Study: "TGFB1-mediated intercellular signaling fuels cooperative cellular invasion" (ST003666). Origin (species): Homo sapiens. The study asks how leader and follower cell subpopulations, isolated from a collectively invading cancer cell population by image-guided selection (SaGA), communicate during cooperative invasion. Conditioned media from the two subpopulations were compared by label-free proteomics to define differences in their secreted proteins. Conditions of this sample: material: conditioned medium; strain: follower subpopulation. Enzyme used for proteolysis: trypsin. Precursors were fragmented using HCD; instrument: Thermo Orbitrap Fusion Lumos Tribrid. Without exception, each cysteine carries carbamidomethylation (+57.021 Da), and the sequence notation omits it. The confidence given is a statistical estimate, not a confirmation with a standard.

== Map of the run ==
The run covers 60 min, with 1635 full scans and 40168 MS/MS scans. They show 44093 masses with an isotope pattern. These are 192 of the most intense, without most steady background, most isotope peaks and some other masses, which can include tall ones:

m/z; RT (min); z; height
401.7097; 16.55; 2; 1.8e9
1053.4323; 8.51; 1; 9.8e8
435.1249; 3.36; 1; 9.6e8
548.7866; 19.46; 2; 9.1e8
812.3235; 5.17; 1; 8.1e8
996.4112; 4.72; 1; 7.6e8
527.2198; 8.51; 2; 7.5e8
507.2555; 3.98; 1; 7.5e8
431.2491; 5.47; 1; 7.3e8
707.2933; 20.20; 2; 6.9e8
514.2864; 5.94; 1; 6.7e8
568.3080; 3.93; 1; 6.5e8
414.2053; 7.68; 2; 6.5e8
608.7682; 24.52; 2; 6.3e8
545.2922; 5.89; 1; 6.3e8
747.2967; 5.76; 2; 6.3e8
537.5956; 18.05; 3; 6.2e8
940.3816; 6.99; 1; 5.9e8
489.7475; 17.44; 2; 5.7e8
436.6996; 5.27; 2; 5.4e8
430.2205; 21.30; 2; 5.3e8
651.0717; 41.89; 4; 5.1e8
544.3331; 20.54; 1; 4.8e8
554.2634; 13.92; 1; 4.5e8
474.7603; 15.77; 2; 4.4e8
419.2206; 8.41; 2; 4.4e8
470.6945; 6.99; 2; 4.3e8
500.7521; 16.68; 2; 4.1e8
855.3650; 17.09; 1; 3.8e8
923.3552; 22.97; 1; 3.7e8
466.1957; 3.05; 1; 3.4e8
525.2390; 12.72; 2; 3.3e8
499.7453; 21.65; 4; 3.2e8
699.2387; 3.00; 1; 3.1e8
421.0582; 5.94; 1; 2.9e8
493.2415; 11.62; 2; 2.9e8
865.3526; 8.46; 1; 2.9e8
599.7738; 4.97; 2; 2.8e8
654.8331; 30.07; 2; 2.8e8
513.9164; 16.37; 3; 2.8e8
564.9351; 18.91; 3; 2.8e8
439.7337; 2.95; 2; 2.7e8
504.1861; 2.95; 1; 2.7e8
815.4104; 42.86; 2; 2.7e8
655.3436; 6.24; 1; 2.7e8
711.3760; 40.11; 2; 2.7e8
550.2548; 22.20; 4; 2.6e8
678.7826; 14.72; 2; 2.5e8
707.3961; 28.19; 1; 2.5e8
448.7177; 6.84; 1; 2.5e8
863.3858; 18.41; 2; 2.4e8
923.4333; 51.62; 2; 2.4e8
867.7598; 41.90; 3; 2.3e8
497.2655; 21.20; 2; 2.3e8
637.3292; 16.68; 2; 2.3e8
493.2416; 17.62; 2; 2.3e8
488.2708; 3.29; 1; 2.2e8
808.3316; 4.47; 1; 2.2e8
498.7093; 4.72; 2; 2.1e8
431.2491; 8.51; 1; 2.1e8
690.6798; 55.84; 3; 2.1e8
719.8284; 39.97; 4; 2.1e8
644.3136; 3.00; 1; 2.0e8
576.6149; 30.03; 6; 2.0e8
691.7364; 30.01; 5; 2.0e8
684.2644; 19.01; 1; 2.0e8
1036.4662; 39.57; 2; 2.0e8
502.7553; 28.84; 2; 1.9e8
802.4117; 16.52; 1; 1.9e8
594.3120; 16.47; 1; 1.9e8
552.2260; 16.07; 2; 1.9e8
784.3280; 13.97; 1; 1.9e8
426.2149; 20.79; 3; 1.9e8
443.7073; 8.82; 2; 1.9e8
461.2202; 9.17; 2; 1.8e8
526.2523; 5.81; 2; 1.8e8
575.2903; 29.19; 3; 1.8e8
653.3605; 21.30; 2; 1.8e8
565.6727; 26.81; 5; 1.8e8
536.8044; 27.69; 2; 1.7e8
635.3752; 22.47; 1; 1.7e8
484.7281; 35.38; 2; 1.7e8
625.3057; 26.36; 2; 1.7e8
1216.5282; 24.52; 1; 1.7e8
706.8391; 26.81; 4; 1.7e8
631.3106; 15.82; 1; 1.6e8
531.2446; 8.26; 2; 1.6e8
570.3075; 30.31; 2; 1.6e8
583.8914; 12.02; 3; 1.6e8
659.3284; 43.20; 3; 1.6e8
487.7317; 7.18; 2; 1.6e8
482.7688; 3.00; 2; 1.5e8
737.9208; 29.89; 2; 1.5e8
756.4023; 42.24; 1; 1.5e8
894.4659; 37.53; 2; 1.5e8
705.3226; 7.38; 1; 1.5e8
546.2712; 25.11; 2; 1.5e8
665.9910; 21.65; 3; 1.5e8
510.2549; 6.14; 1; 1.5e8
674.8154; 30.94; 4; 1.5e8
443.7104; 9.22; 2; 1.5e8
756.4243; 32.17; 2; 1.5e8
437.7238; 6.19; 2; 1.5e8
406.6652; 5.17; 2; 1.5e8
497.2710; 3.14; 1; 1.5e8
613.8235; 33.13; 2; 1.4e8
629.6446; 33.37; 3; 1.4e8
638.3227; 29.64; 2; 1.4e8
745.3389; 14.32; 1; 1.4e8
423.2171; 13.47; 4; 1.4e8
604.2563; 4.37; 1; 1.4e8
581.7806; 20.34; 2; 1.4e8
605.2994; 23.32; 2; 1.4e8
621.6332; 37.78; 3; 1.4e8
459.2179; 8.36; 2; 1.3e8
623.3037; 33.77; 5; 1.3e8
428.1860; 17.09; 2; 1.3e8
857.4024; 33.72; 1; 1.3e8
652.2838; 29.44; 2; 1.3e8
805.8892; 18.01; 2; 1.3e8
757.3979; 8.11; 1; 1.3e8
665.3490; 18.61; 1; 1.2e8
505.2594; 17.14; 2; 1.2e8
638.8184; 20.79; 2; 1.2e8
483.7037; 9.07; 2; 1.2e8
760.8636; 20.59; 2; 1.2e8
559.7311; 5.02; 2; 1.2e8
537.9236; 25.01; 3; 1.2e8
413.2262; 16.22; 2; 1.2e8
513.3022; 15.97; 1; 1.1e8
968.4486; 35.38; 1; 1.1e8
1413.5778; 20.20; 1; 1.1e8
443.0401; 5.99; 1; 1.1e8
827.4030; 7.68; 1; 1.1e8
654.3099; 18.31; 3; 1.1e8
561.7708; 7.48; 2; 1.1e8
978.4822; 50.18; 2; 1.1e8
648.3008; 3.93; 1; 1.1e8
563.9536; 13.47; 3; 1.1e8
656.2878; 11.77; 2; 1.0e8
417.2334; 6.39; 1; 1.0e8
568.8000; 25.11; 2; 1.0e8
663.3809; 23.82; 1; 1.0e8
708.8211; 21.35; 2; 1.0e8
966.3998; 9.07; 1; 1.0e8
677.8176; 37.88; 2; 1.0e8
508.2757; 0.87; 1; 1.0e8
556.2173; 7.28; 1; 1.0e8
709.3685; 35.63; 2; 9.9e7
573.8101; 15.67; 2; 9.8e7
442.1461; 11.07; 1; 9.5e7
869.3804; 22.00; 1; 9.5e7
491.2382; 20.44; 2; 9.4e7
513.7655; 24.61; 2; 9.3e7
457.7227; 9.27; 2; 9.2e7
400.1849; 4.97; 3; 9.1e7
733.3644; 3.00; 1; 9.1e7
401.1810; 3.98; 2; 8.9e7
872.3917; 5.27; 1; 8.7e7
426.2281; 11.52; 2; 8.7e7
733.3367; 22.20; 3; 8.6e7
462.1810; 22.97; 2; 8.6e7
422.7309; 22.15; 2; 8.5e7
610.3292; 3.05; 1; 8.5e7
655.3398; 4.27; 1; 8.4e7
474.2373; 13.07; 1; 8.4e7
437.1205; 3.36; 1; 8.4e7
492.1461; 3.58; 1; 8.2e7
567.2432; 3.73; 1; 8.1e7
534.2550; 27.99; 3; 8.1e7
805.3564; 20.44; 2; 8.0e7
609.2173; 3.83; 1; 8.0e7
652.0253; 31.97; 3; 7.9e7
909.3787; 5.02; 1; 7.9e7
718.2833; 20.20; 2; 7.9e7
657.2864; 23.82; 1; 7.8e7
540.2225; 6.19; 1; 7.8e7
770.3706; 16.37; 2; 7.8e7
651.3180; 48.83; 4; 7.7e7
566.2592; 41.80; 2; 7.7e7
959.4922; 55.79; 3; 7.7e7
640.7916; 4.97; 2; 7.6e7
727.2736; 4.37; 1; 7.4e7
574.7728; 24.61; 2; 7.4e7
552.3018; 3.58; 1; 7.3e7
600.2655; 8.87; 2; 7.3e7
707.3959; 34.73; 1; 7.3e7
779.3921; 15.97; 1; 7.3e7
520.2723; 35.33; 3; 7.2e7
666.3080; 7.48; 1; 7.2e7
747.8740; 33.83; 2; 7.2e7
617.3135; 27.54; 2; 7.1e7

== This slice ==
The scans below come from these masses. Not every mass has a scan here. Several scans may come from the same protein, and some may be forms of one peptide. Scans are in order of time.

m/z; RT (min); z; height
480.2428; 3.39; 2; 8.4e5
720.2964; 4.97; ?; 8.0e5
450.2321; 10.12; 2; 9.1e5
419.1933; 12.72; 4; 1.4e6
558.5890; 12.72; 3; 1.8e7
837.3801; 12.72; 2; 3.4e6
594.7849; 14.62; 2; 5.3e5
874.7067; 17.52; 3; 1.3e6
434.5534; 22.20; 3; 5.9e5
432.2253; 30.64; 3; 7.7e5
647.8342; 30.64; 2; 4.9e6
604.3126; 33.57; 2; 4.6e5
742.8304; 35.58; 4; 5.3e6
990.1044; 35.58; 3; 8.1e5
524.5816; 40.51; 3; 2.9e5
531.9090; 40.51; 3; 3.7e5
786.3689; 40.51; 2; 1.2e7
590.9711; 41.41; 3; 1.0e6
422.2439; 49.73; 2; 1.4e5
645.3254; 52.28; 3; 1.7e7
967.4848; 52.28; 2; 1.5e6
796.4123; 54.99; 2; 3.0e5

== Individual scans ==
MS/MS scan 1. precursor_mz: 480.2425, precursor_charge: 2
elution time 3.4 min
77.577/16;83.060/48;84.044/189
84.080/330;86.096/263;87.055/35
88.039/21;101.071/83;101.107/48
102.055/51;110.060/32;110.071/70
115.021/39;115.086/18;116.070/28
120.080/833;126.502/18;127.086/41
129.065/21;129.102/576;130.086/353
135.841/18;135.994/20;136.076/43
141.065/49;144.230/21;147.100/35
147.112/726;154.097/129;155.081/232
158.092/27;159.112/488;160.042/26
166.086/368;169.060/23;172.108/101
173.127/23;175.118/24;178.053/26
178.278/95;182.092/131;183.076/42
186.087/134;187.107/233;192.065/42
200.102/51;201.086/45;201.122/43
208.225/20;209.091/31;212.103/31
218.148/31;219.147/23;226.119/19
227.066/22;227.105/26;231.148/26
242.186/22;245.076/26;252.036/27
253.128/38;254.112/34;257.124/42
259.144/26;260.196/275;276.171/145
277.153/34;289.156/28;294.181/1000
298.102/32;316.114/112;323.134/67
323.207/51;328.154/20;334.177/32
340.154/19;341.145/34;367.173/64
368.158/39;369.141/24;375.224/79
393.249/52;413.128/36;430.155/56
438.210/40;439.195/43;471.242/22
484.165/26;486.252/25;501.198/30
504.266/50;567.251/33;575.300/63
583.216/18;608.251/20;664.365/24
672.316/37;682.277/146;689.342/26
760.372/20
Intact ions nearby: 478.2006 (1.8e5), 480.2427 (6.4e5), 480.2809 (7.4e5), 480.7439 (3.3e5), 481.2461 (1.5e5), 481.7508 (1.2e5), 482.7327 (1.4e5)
Annotation:
147.11 y1
129.10 y1-H2O
130.09 y1-NH3
84.08 Imm-K-NH3
260.20 y2
86.10 Imm-L/I
84.04 Imm-E-H2O
682.28 b7-H2O
182.09 b2-H2O
316.11 AED internal
172.11 a2
101.07 a1
375.22 y3
367.17 b4-H2O
575.30 y5
430.16 NAED internal
200.10 b2
102.06 Imm-E
504.27 y4
101.11 Imm-K
439.20 b5-NH3
183.08 b2-NH3
257.12 AAN internal
438.21 b5-H2O
368.16 b4-NH3
253.13 b3-H2O
672.32 y6-NH3
87.06 Imm-N
254.11 b3-NH3
567.25 b6-H2O
298.10 AED-H2O internal
689.34 y6
486.25 y4-H2O
242.19 y2-H2O
471.24 prec-H2O^2
88.04 Imm-D
760.37 y7
Sequences that fit: {"QAANAEDIK": "99%"}

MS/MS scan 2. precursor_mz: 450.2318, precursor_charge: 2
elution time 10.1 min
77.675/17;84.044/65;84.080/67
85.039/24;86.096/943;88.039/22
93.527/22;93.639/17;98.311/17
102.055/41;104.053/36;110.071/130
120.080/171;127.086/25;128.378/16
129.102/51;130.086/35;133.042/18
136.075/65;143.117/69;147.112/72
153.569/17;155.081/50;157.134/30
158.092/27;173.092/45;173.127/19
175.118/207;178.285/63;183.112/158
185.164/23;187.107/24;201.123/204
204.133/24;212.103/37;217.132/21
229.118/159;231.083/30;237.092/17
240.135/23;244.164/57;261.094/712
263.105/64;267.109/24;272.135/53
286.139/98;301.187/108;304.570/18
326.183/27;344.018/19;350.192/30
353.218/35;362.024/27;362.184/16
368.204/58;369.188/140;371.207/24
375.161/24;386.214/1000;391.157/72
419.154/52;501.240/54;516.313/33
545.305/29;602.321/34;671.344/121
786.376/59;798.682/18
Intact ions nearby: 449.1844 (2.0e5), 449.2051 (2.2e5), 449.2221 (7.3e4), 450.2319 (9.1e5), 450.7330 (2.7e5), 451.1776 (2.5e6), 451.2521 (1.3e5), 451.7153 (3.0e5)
Annotation:
386.21 y3
86.10 Imm-L/I
175.12 y1
201.12 a2
229.12 b2
369.19 y3-NH3
671.34 y6
286.14 b3
786.38 y7
368.20 y3-H2O
501.24 y4
272.14 y2-NH3
212.10 PN internal
158.09 y1-NH3
88.04 Imm-D
Sequences that fit: {"LDGLDPNR": "99%"}

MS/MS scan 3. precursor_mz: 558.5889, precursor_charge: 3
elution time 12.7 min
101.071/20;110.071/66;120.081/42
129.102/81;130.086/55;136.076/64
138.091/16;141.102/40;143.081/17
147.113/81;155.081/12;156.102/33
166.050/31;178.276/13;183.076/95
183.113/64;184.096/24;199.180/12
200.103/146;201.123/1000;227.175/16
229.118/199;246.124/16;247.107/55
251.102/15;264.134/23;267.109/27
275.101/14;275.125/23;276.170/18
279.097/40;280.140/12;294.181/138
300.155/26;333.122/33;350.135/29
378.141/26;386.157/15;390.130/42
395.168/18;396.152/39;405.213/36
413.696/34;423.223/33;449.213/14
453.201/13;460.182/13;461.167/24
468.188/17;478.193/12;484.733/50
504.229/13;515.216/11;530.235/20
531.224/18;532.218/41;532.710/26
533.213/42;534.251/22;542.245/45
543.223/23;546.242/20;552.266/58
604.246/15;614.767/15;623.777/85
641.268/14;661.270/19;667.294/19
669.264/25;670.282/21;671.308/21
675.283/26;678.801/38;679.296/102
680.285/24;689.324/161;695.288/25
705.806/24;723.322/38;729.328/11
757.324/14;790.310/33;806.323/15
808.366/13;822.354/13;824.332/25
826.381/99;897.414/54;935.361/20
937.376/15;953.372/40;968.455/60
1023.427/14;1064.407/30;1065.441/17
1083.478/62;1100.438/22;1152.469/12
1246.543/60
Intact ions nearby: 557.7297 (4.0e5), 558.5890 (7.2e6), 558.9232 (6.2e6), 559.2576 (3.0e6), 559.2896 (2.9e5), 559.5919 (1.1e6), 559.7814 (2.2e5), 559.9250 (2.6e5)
Annotation:
201.12 a2
229.12 b2
689.32 y5
200.10 AQ internal
294.18 y2
679.30 y11-NH3^2
826.38 y6
623.78 y10^2
147.11 y1
129.10 y1-H2O
110.07 Imm-H
136.08 Imm-Y
1083.48 y9
968.46 y8
1246.54 y10
552.27 y4
130.09 y1-NH3
897.41 y7
484.73 y8^2
542.25 y9^2
120.08 Imm-F
533.21 HHEE internal
279.10 YD internal
396.15 HEE internal
723.32 y12^2
678.80 y11-H2O^2
405.21 y3-H2O
413.70 y6^2
423.22 y3
350.14 YDA internal
267.11 HE internal
300.16 b3
378.14 HEE-H2O internal
275.13 HH internal
534.25 y4-H2O
671.31 y5-H2O
101.07 Imm-Q
395.17 DAAH internal
276.17 y2-H2O
143.08 AA internal
251.10 YD-CO internal
614.77 y10-H2O^2
449.21 y7^2
808.37 y6-H2O
280.14 AAH internal
478.19 AQYD internal
Sequences that fit: {"DLAQYDAAHHEEFK": "99%"}

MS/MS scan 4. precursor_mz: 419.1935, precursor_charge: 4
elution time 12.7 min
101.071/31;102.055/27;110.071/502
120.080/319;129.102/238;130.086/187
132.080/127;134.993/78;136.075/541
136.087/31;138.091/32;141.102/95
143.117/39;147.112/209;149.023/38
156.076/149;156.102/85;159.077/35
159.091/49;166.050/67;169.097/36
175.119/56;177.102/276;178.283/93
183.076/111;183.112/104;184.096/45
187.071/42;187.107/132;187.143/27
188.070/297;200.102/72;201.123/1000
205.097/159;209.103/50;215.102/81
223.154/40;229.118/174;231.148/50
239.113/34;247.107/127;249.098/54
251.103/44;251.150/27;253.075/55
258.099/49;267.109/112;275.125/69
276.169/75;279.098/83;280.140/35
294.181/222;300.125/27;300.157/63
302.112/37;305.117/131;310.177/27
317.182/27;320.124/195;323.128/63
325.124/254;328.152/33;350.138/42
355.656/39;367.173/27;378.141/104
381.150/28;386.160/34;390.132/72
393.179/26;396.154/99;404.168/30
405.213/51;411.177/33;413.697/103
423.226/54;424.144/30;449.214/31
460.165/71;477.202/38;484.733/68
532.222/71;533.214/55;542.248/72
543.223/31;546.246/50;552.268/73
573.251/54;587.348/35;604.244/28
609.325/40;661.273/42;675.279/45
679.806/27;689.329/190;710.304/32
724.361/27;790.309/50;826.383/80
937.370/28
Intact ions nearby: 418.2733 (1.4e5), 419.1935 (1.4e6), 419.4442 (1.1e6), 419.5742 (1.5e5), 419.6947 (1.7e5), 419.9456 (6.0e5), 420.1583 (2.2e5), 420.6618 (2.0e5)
Same neutral mass as scan 3, in a different charge state and at about the same time. The peaks in common include scan 3's y3, y4, y5, y6, y6^2, y7^2, y8^2 and y9^2.
Annotation:
201.12 a2
136.08 Imm-Y
110.07 Imm-H
120.08 Imm-F
129.10 y1-H2O
294.18 y2
147.11 y1
689.33 y5
130.09 y1-NH3
229.12 b2
267.11 HE internal
378.14 HEE-H2O internal
413.70 y6^2
396.15 HEE internal
279.10 YD internal
826.38 y6
276.17 y2-H2O
552.27 y4
542.25 y9^2
200.10 AQ internal
275.13 HH internal
484.73 y8^2
300.16 b3
533.21 HHEE internal
249.10 HE-H2O internal
423.23 y3
405.21 y3-H2O
209.10 AH internal
251.10 YD-CO internal
187.07 DA internal
350.14 YDA internal
159.08 DA-CO internal
280.14 AAH internal
239.11 HE-CO internal
386.16 HHE-H2O internal
543.22 HEEF internal
449.21 y7^2
101.07 Imm-Q
404.17 HHE internal
102.06 Imm-E
Sequences that fit: {"DLAQYDAAHHEEFK": "99%"}

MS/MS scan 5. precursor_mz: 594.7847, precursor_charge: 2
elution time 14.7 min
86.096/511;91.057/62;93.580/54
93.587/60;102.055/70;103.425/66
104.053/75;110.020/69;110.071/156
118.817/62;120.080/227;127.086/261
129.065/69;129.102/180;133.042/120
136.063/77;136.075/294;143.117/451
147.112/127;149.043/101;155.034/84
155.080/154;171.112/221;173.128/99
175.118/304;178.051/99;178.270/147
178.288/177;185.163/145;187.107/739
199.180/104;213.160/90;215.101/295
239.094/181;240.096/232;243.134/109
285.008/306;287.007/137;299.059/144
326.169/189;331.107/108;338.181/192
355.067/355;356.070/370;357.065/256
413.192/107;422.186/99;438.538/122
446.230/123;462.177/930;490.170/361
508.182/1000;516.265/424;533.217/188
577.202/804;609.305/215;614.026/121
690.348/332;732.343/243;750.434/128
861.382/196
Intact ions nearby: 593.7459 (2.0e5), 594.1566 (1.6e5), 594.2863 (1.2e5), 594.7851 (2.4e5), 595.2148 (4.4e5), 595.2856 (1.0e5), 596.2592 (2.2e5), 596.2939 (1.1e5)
Annotation:
187.11 a2
86.10 Imm-L/I
516.27 y4
175.12 y1
215.10 b2
732.34 y6
120.08 Imm-F
861.38 y7
110.07 Imm-H
422.19 y7-H2O^2
102.06 Imm-E
Sequences that fit: {"DVLETDGHFR": "75%"}

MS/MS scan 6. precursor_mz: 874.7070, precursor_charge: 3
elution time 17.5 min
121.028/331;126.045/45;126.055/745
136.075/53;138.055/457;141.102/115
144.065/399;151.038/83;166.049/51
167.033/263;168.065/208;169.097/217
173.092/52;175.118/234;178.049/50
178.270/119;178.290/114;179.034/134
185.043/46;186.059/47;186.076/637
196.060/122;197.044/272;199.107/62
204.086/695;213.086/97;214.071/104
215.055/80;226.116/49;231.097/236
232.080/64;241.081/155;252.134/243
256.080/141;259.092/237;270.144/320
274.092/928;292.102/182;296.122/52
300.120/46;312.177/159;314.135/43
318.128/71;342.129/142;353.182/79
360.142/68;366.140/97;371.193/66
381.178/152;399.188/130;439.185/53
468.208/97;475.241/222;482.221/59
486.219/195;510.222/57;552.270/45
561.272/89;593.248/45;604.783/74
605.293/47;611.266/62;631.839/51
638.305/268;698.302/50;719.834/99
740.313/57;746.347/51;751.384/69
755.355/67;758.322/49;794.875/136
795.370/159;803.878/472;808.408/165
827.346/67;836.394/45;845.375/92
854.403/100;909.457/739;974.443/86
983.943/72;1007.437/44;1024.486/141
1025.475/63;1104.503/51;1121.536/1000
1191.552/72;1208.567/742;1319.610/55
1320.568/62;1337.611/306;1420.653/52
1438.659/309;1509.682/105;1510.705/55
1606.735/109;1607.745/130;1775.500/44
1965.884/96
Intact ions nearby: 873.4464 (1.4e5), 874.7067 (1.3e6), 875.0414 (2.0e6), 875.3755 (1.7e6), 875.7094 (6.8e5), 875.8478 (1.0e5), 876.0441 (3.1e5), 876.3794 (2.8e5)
Annotation:
1121.54 y9
274.09 NeuAc-H2O oxonium
1208.57 y10
909.46 y7
204.09 HexNAc oxonium
186.08 HexNAc-H2O oxonium
803.88 y14^2
138.06 HexNAc fragment oxonium
144.07 HexNAc fragment oxonium
270.14 TPA internal
1438.66 y12
1337.61 y11
638.31 y4
252.13 TPA-H2O internal
259.09 b2
231.10 a2
175.12 y1
475.24 y3
169.10 PA internal
168.07 HexNAc-2H2O oxonium
486.22 PATES internal
292.10 NeuAc oxonium
808.41 y6
312.18 y2
795.37 y14-NH3^2
241.08 b2-H2O
342.13 b3-H2O
1024.49 y8
794.88 y14-H2O^2
399.19 ETPA internal
1607.75 y14 13C
141.10 PA-CO internal
1606.74 y14
1509.68 y13
854.40 y15^2
719.83 y12^2
213.09 PD internal
366.14 HexHexNAc oxonium
1965.88 Y0
561.27 y9^2
604.78 y10^2
1191.55 y10-NH3
318.13 TES internal
751.38 y5
360.14 b3
755.36 y13^2
827.35 b8-H2O
371.19 TPAT internal
611.27 b6-H2O
1320.57 y11-NH3
199.11 TP internal
510.22 b5-H2O
740.31 b7-H2O
1319.61 y11-H2O
439.19 b4-H2O
136.08 Imm-Y
296.12 ESP-H2O internal
1420.65 y12-H2O
173.09 AT internal
746.35 y13-H2O^2
1104.50 y9-NH3
758.32 b7
300.12 SPD internal
552.27 y9-H2O^2
314.14 ESP internal
Sequences that fit: {"EETPATESPDTGLYYHR, carrying O-linked sugar of composition HexNAc1Hex1NeuAc1 (+656.228 Da) at an undetermined site": "90%"}

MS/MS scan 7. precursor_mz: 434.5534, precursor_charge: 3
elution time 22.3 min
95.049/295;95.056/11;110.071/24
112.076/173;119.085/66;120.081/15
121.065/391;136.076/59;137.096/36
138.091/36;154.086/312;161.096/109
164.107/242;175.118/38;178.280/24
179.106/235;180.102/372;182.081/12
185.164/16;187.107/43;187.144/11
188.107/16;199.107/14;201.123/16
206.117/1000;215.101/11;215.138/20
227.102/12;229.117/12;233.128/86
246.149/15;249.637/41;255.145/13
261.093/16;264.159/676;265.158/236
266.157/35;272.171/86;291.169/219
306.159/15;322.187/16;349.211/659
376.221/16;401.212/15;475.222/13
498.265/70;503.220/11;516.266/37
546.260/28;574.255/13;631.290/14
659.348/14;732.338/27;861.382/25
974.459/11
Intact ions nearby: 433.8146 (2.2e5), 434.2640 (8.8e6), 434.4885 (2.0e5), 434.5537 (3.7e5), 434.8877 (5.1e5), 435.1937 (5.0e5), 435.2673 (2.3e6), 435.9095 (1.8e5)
Annotation:
175.12 y1
516.27 y4
732.34 y6
861.38 y7
110.07 Imm-H
322.19 y2
201.12 a2
120.08 Imm-F
631.29 y5
229.12 b2
974.46 y8
Sequences that fit: {"IDVLETDGHFR": "90%"}

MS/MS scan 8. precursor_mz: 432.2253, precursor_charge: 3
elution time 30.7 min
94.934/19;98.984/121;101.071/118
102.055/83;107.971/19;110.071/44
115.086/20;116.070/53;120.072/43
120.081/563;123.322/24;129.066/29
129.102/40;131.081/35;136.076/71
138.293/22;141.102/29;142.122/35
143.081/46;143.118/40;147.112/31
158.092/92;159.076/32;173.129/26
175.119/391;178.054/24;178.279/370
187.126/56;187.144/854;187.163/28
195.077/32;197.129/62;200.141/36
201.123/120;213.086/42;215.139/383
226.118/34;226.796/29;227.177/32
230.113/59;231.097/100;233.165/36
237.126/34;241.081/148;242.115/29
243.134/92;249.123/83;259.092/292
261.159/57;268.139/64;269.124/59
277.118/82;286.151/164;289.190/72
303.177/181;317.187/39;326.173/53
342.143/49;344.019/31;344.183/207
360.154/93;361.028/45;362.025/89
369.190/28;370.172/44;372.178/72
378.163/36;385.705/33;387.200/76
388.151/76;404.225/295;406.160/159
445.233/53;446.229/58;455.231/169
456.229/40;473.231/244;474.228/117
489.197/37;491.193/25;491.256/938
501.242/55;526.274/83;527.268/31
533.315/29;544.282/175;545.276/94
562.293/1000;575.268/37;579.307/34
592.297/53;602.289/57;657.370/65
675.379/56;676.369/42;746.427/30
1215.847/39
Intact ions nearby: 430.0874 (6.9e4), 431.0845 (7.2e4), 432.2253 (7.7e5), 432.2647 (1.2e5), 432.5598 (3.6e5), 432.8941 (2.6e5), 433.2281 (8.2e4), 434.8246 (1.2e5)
Annotation:
562.29 y5
491.26 y4
187.14 a2
120.08 Imm-F
175.12 y1
215.14 b2
404.23 y3
259.09 EE internal
344.18 b3
303.18 y2
544.28 y5-H2O
286.15 y2-NH3
406.16 EEF internal
241.08 EE-H2O internal
101.07 Imm-Q
474.23 y4-NH3
231.10 EE-CO internal
243.13 LE internal
158.09 y1-NH3
249.12 EF-CO internal
102.06 Imm-E
277.12 EF internal
387.20 y3-NH3
388.15 EEF-H2O internal
372.18 LEE internal
657.37 y6-H2O
197.13 b2-H2O
230.11 TQ internal
261.16 FL internal
675.38 y6
326.17 b3-H2O
233.17 FL-CO internal
131.08 AS-CO internal
237.13 y4-H2O^2
159.08 AS internal
Sequences that fit: {"TLEEFLASTQR": "99%"}

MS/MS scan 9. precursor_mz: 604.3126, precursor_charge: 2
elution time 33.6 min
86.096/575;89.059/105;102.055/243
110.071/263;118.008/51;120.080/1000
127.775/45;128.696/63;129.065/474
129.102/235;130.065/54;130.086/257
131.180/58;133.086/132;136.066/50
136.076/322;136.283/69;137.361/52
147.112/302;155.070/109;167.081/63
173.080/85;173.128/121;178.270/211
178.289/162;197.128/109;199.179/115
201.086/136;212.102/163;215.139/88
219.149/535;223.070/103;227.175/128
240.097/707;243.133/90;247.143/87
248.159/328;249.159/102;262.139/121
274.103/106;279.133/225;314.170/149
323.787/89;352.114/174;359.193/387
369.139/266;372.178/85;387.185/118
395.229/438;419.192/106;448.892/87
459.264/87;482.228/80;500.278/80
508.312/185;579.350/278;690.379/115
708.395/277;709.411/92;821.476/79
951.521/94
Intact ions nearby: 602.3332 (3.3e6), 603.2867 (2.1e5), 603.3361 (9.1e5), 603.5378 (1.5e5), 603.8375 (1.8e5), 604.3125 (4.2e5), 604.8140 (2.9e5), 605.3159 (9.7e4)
Annotation:
120.08 Imm-F
240.10 b2-H2O
86.10 Imm-L/I
395.23 y3
248.16 y2
147.11 y1
579.35 y5
708.40 y6
369.14 b3-H2O
130.09 y1-NH3
102.06 a1
129.10 y1-H2O
508.31 y4
314.17 LEA internal
201.09 EA internal
690.38 y6-H2O
243.13 EL internal
215.14 EL-CO internal
372.18 ELE internal
482.23 b4-H2O
821.48 y7
Sequences that fit: {"EQELEALFTK": "99%"}

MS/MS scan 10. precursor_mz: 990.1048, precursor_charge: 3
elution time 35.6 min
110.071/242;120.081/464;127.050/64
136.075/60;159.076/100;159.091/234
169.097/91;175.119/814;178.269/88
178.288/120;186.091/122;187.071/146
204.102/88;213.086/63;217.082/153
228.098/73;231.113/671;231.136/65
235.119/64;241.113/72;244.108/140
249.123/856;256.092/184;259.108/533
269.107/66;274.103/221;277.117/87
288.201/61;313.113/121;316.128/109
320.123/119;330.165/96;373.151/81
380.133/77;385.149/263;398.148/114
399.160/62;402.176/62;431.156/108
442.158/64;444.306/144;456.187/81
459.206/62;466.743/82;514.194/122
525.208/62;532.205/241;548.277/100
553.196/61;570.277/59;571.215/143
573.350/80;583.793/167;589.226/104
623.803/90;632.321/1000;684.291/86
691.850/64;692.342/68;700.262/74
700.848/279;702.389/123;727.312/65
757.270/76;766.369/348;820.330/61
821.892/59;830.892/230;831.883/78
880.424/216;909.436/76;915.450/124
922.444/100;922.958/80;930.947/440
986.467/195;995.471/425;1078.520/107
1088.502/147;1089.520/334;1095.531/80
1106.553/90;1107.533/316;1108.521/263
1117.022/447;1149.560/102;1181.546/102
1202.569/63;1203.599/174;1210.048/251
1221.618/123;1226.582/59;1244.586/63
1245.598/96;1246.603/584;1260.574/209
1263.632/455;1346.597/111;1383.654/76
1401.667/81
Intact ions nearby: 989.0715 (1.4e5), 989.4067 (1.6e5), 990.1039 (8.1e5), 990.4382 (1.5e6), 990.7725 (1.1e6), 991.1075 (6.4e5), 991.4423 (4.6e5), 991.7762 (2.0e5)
Annotation:
632.32 y10^2
249.12 a2
175.12 y1
1246.60 y10-NH3
259.11 b2-H2O
120.08 Imm-F
1263.63 y10
1117.02 y18^2
930.95 y15^2
995.47 y16^2
766.37 y12^2
700.85 y11^2
1210.05 y20^2
110.07 Imm-H
532.21 b5-H2O
159.09 Imm-W
830.89 y13^2
274.10 GDT internal
880.42 y14^2
1260.57 y21^2
986.47 y16-H2O^2
256.09 GDT-H2O internal
583.79 y9^2
217.08 DT internal
1088.50 y17^2
187.07 GE internal
444.31 y3
244.11 GW internal
915.45 y7-NH3
702.39 y5
320.12 FGD internal
398.15 EMH internal
1346.60 y23^2
316.13 b3-H2O
431.16 b4-H2O
1078.52 y8-NH3
589.23 b6-H2O
1181.55 y19^2
1149.56 y9-NH3
159.08 TG internal
548.28 y8^2
922.44 y15-NH3^2
330.17 ETV internal
169.10 PA internal
623.80 y10-NH3^2
277.12 b2
466.74 y7^2
373.15 EGW internal
573.35 y4
1095.53 y8
1383.65 y11-NH3
241.11 MH-CO internal
692.34 y11-NH3^2
269.11 MH internal
235.12 HP internal
691.85 y11-H2O^2
459.21 ETVE internal
136.08 Imm-Y
821.89 y13-H2O^2
Sequences that fit: {"EFGDTGEGWETVEMHPAYTEEELRR": "99%"}

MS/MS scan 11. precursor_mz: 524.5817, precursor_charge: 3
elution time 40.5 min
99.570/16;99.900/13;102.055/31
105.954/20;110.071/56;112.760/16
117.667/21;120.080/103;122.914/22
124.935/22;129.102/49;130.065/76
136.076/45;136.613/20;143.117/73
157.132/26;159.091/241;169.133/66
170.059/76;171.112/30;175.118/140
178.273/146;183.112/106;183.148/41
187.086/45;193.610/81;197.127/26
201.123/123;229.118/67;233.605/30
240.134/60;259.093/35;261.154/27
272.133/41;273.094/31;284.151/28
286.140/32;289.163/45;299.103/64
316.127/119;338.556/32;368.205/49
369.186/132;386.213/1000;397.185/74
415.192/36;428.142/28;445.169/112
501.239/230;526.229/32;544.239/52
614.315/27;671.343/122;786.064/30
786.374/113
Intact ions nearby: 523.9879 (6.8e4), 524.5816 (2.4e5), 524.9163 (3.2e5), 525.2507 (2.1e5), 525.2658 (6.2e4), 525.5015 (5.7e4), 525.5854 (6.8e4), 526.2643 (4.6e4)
Relative to scan 2, this peptide measures about 672.27 Da heavier. Shared peaks include scan 2's y1, y3, y4 and y6.
Annotation:
386.21 y3
159.09 Imm-W
501.24 y4
175.12 y1
369.19 y3-NH3
201.12 a2
671.34 y6
316.13 WE internal
445.17 WEE internal
193.61 y3^2
397.19 b3-H2O
143.12 GL-CO internal
229.12 b2
544.24 b4
368.21 y3-H2O
289.16 y2
272.13 y2-NH3
415.19 b3
259.09 EE internal
526.23 b4-H2O
286.14 LDG internal
102.06 a1
171.11 GL internal
614.32 y5
Sequences that fit: {"EVWEELDGLDPNR": "99%"}

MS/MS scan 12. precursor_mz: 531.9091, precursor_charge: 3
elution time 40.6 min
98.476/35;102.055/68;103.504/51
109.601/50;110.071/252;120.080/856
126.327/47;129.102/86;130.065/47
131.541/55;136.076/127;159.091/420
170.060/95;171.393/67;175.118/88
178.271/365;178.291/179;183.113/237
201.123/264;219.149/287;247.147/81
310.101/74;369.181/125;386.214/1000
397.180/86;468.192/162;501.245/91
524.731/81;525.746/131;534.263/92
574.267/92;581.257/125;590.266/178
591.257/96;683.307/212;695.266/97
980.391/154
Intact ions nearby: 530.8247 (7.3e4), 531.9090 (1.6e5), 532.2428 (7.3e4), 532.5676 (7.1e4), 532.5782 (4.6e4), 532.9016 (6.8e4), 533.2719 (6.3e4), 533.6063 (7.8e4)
Relative to scan 11, this peptide measures about 21.98 Da heavier. Shared peaks include scan 11's y1, y3 and y4.
Annotation:
386.21 y3
159.09 Imm-W
201.12 a2
683.31 y11^2
590.27 y10^2
980.39 b8
525.75 y9^2
581.26 y10-H2O^2
695.27 b5
501.25 y4
175.12 y1
102.06 a1
Sequences that fit: {"EVWEELDGLDPNR with a sodium ion in place of a proton (+21.982 Da) (unlocalised)": "90%"}

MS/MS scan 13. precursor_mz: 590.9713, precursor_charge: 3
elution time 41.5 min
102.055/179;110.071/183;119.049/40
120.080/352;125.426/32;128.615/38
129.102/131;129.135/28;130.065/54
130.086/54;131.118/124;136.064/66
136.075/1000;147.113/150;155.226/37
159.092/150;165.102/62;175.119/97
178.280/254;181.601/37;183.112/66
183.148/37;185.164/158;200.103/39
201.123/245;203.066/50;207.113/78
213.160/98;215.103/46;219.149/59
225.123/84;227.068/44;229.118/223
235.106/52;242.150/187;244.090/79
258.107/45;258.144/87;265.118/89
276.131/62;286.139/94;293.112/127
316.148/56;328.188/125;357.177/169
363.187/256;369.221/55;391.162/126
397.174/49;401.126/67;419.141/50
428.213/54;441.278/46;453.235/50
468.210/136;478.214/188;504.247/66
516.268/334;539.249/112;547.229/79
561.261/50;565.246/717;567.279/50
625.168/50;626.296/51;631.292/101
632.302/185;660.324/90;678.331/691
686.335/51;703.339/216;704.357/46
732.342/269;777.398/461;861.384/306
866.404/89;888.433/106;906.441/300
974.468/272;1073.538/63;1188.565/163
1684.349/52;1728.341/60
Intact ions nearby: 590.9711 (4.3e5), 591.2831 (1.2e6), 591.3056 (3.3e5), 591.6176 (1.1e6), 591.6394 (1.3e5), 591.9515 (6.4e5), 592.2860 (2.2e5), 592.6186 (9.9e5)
Against scan 7, this peptide measures about 469.25 Da heavier. Shared peaks include that scan's y1, y4, y5, y6, y7 and y8.
Annotation:
120.08 Imm-F
516.27 y4
861.38 y7
974.47 y8
732.34 y6
242.15 b2
110.07 Imm-H
102.06 Imm-E
357.18 QEV internal
1188.57 y10
328.19 VID internal
631.29 y5
175.12 y1
225.12 b2-NH3
1073.54 y9
316.15 y5^2
453.24 b4-NH3
Sequences that fit: {"LQEVIDVLETDGHFR": "99%"}

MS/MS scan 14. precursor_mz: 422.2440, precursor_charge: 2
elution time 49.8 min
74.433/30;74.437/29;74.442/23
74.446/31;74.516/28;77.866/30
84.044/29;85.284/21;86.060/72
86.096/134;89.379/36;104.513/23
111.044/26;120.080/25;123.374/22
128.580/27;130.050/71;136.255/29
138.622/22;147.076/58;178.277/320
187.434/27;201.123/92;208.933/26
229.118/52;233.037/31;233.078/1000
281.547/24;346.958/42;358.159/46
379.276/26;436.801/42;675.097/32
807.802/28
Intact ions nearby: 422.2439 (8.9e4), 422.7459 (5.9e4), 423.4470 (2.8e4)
Annotation: no ion series assigned
Sequences that fit: no confident match

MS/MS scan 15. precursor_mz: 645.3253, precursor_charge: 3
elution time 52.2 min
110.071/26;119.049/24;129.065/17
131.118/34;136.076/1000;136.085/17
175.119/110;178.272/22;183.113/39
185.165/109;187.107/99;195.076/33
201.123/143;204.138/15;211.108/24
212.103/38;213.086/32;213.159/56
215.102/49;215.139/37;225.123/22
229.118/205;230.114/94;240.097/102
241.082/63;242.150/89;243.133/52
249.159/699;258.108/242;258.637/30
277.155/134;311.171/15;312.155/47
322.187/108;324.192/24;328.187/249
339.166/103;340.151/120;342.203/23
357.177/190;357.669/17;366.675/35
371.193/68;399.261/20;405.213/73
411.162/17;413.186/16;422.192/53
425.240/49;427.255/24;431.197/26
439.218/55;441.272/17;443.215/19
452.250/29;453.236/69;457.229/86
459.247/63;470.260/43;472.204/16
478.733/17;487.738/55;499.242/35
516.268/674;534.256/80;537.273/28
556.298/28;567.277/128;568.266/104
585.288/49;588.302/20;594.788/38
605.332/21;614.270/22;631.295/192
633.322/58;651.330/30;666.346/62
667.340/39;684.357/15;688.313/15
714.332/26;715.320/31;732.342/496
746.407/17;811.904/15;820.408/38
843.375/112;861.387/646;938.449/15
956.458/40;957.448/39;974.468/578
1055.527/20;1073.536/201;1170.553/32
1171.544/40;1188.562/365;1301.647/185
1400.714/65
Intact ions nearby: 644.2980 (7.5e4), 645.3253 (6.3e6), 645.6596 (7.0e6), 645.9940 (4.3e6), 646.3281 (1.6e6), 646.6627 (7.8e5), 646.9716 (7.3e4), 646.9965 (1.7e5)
Compared with scan 13, this peptide measures about 163.06 Da heavier. Shared peaks include scan 13's y1, y4, y5, y6, y7, y8, y9 and y10. Shifted by that mass: scan 13's b2 to 405.21 (b3 here).
Annotation:
136.08 Imm-Y
249.16 a2
516.27 y4
861.39 y7
974.47 y8
732.34 y6
1188.56 y10
328.19 VID internal
258.11 QE internal
229.12 EV internal
1073.54 y9
631.30 y5
357.18 QEV internal
1301.65 y11
201.12 EV-CO internal
277.16 b2
843.38 y7-H2O
175.12 y1
185.17 VI-CO internal
322.19 y2
339.17 QEV-H2O internal
240.10 QE-H2O internal
187.11 DV-CO internal
230.11 QE-CO internal
242.15 LQ internal
457.23 EVID internal
534.26 b4
405.21 b3
371.19 LQE internal
1400.71 y12
459.25 y3
633.32 b5
213.16 VI internal
487.74 y8^2
422.19 y7-H2O^2
243.13 LE internal
215.10 DV internal
470.26 LQEV internal
1171.54 y10-NH3
956.46 y8-H2O
957.45 y8-NH3
820.41 y14-H2O^2
594.79 y10^2
215.14 LE-CO internal
499.24 y4-NH3
366.68 y6^2
1170.55 y10-H2O
715.32 y6-NH3
258.64 y4^2
651.33 y11^2
537.27 y9^2
714.33 y6-H2O
431.20 y7^2
110.07 Imm-H
324.19 EVI-H2O internal
211.11 EV-H2O internal
427.26 VIDV internal
342.20 EVI internal
614.27 y5-NH3
225.12 LE-H2O internal
605.33 a5
1055.53 y9-H2O
357.67 y6-H2O^2
746.41 b6
441.27 IDVL internal
478.73 y8-H2O^2
411.16 TDGH internal
Sequences that fit: {"YLQEVIDVLETDGHFR": "99%"}

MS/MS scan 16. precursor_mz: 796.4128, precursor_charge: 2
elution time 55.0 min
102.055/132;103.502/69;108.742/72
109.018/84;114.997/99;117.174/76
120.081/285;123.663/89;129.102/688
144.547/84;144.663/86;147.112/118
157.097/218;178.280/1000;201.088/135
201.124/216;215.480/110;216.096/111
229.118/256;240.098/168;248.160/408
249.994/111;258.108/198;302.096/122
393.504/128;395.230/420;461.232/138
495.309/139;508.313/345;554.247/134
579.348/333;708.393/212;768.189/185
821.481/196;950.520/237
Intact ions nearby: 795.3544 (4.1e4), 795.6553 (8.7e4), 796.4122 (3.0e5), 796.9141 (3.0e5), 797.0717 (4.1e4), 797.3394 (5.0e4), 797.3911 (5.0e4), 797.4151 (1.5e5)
Against scan 9, the neutral mass is about 384.20 Da heavier. Recurring here: scan 9's y1, y2, y3, y4, y5, y6 and y7.
Annotation:
129.10 a2
395.23 y3
248.16 y2
508.31 y4
579.35 y5
120.08 Imm-F
229.12 LD internal
950.52 y8
157.10 b2
201.12 LD-CO internal
708.39 y6
258.11 EQ internal
821.48 y7
240.10 EQ-H2O internal
201.09 EA internal
102.06 Imm-E
147.11 y1
Sequences that fit: {"GVLDEQELEALFTK": "99%"}

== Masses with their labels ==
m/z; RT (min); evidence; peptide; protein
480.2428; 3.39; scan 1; QAANAEDIK; NUCB1
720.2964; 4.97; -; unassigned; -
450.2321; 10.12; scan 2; LDGLDPNR; NUCB1
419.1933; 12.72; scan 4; DLAQYDAAHHEEFK; NUCB1
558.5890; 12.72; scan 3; DLAQYDAAHHEEFK; NUCB1
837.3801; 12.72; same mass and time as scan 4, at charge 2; DLAQYDAAHHEEFK; NUCB1
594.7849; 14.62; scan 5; DVLETDGHFR (uncertain); NUCB1, if the peptide is right
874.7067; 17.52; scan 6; EETPATESPDTGLYYHR plus O-linked sugar of composition HexNAc1Hex1NeuAc1 (+656.228 Da), site not determined; NUCB1
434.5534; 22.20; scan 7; IDVLETDGHFR; NUCB1
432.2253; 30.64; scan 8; TLEEFLASTQR; NUCB1
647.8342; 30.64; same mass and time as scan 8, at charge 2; TLEEFLASTQR; NUCB1
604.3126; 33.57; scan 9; EQELEALFTK; NUCB1 (or a close relative)
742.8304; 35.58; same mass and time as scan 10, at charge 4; EFGDTGEGWETVEMHPAYTEEELRR; NUCB1
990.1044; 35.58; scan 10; EFGDTGEGWETVEMHPAYTEEELRR; NUCB1
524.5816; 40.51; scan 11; EVWEELDGLDPNR; NUCB1
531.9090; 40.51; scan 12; EVWEELDGLDPNR with a sodium ion in place of a proton (+21.982 Da); the site is not settled; NUCB1
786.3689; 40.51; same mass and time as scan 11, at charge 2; EVWEELDGLDPNR; NUCB1
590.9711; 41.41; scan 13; LQEVIDVLETDGHFR; NUCB1
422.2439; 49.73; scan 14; unassigned; -
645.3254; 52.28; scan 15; YLQEVIDVLETDGHFR; NUCB1
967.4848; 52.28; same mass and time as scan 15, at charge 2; YLQEVIDVLETDGHFR; NUCB1
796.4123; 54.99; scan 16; GVLDEQELEALFTK; NUCB1

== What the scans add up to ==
- Scans 1, 2, 3, 4, 6, 7, 8, 9, 10, 11, 12, 13, 15 and 16: 12 peptides of Nucleobindin-1 (NUCB1, Q02818). These scans cover residues 37-69, 73-81, 164-177, 230-242, 258-271, 313-323 and 325-349 of its 461 residues. 1 of the peptides could also come from a close relative. Scan 5 may belong here too.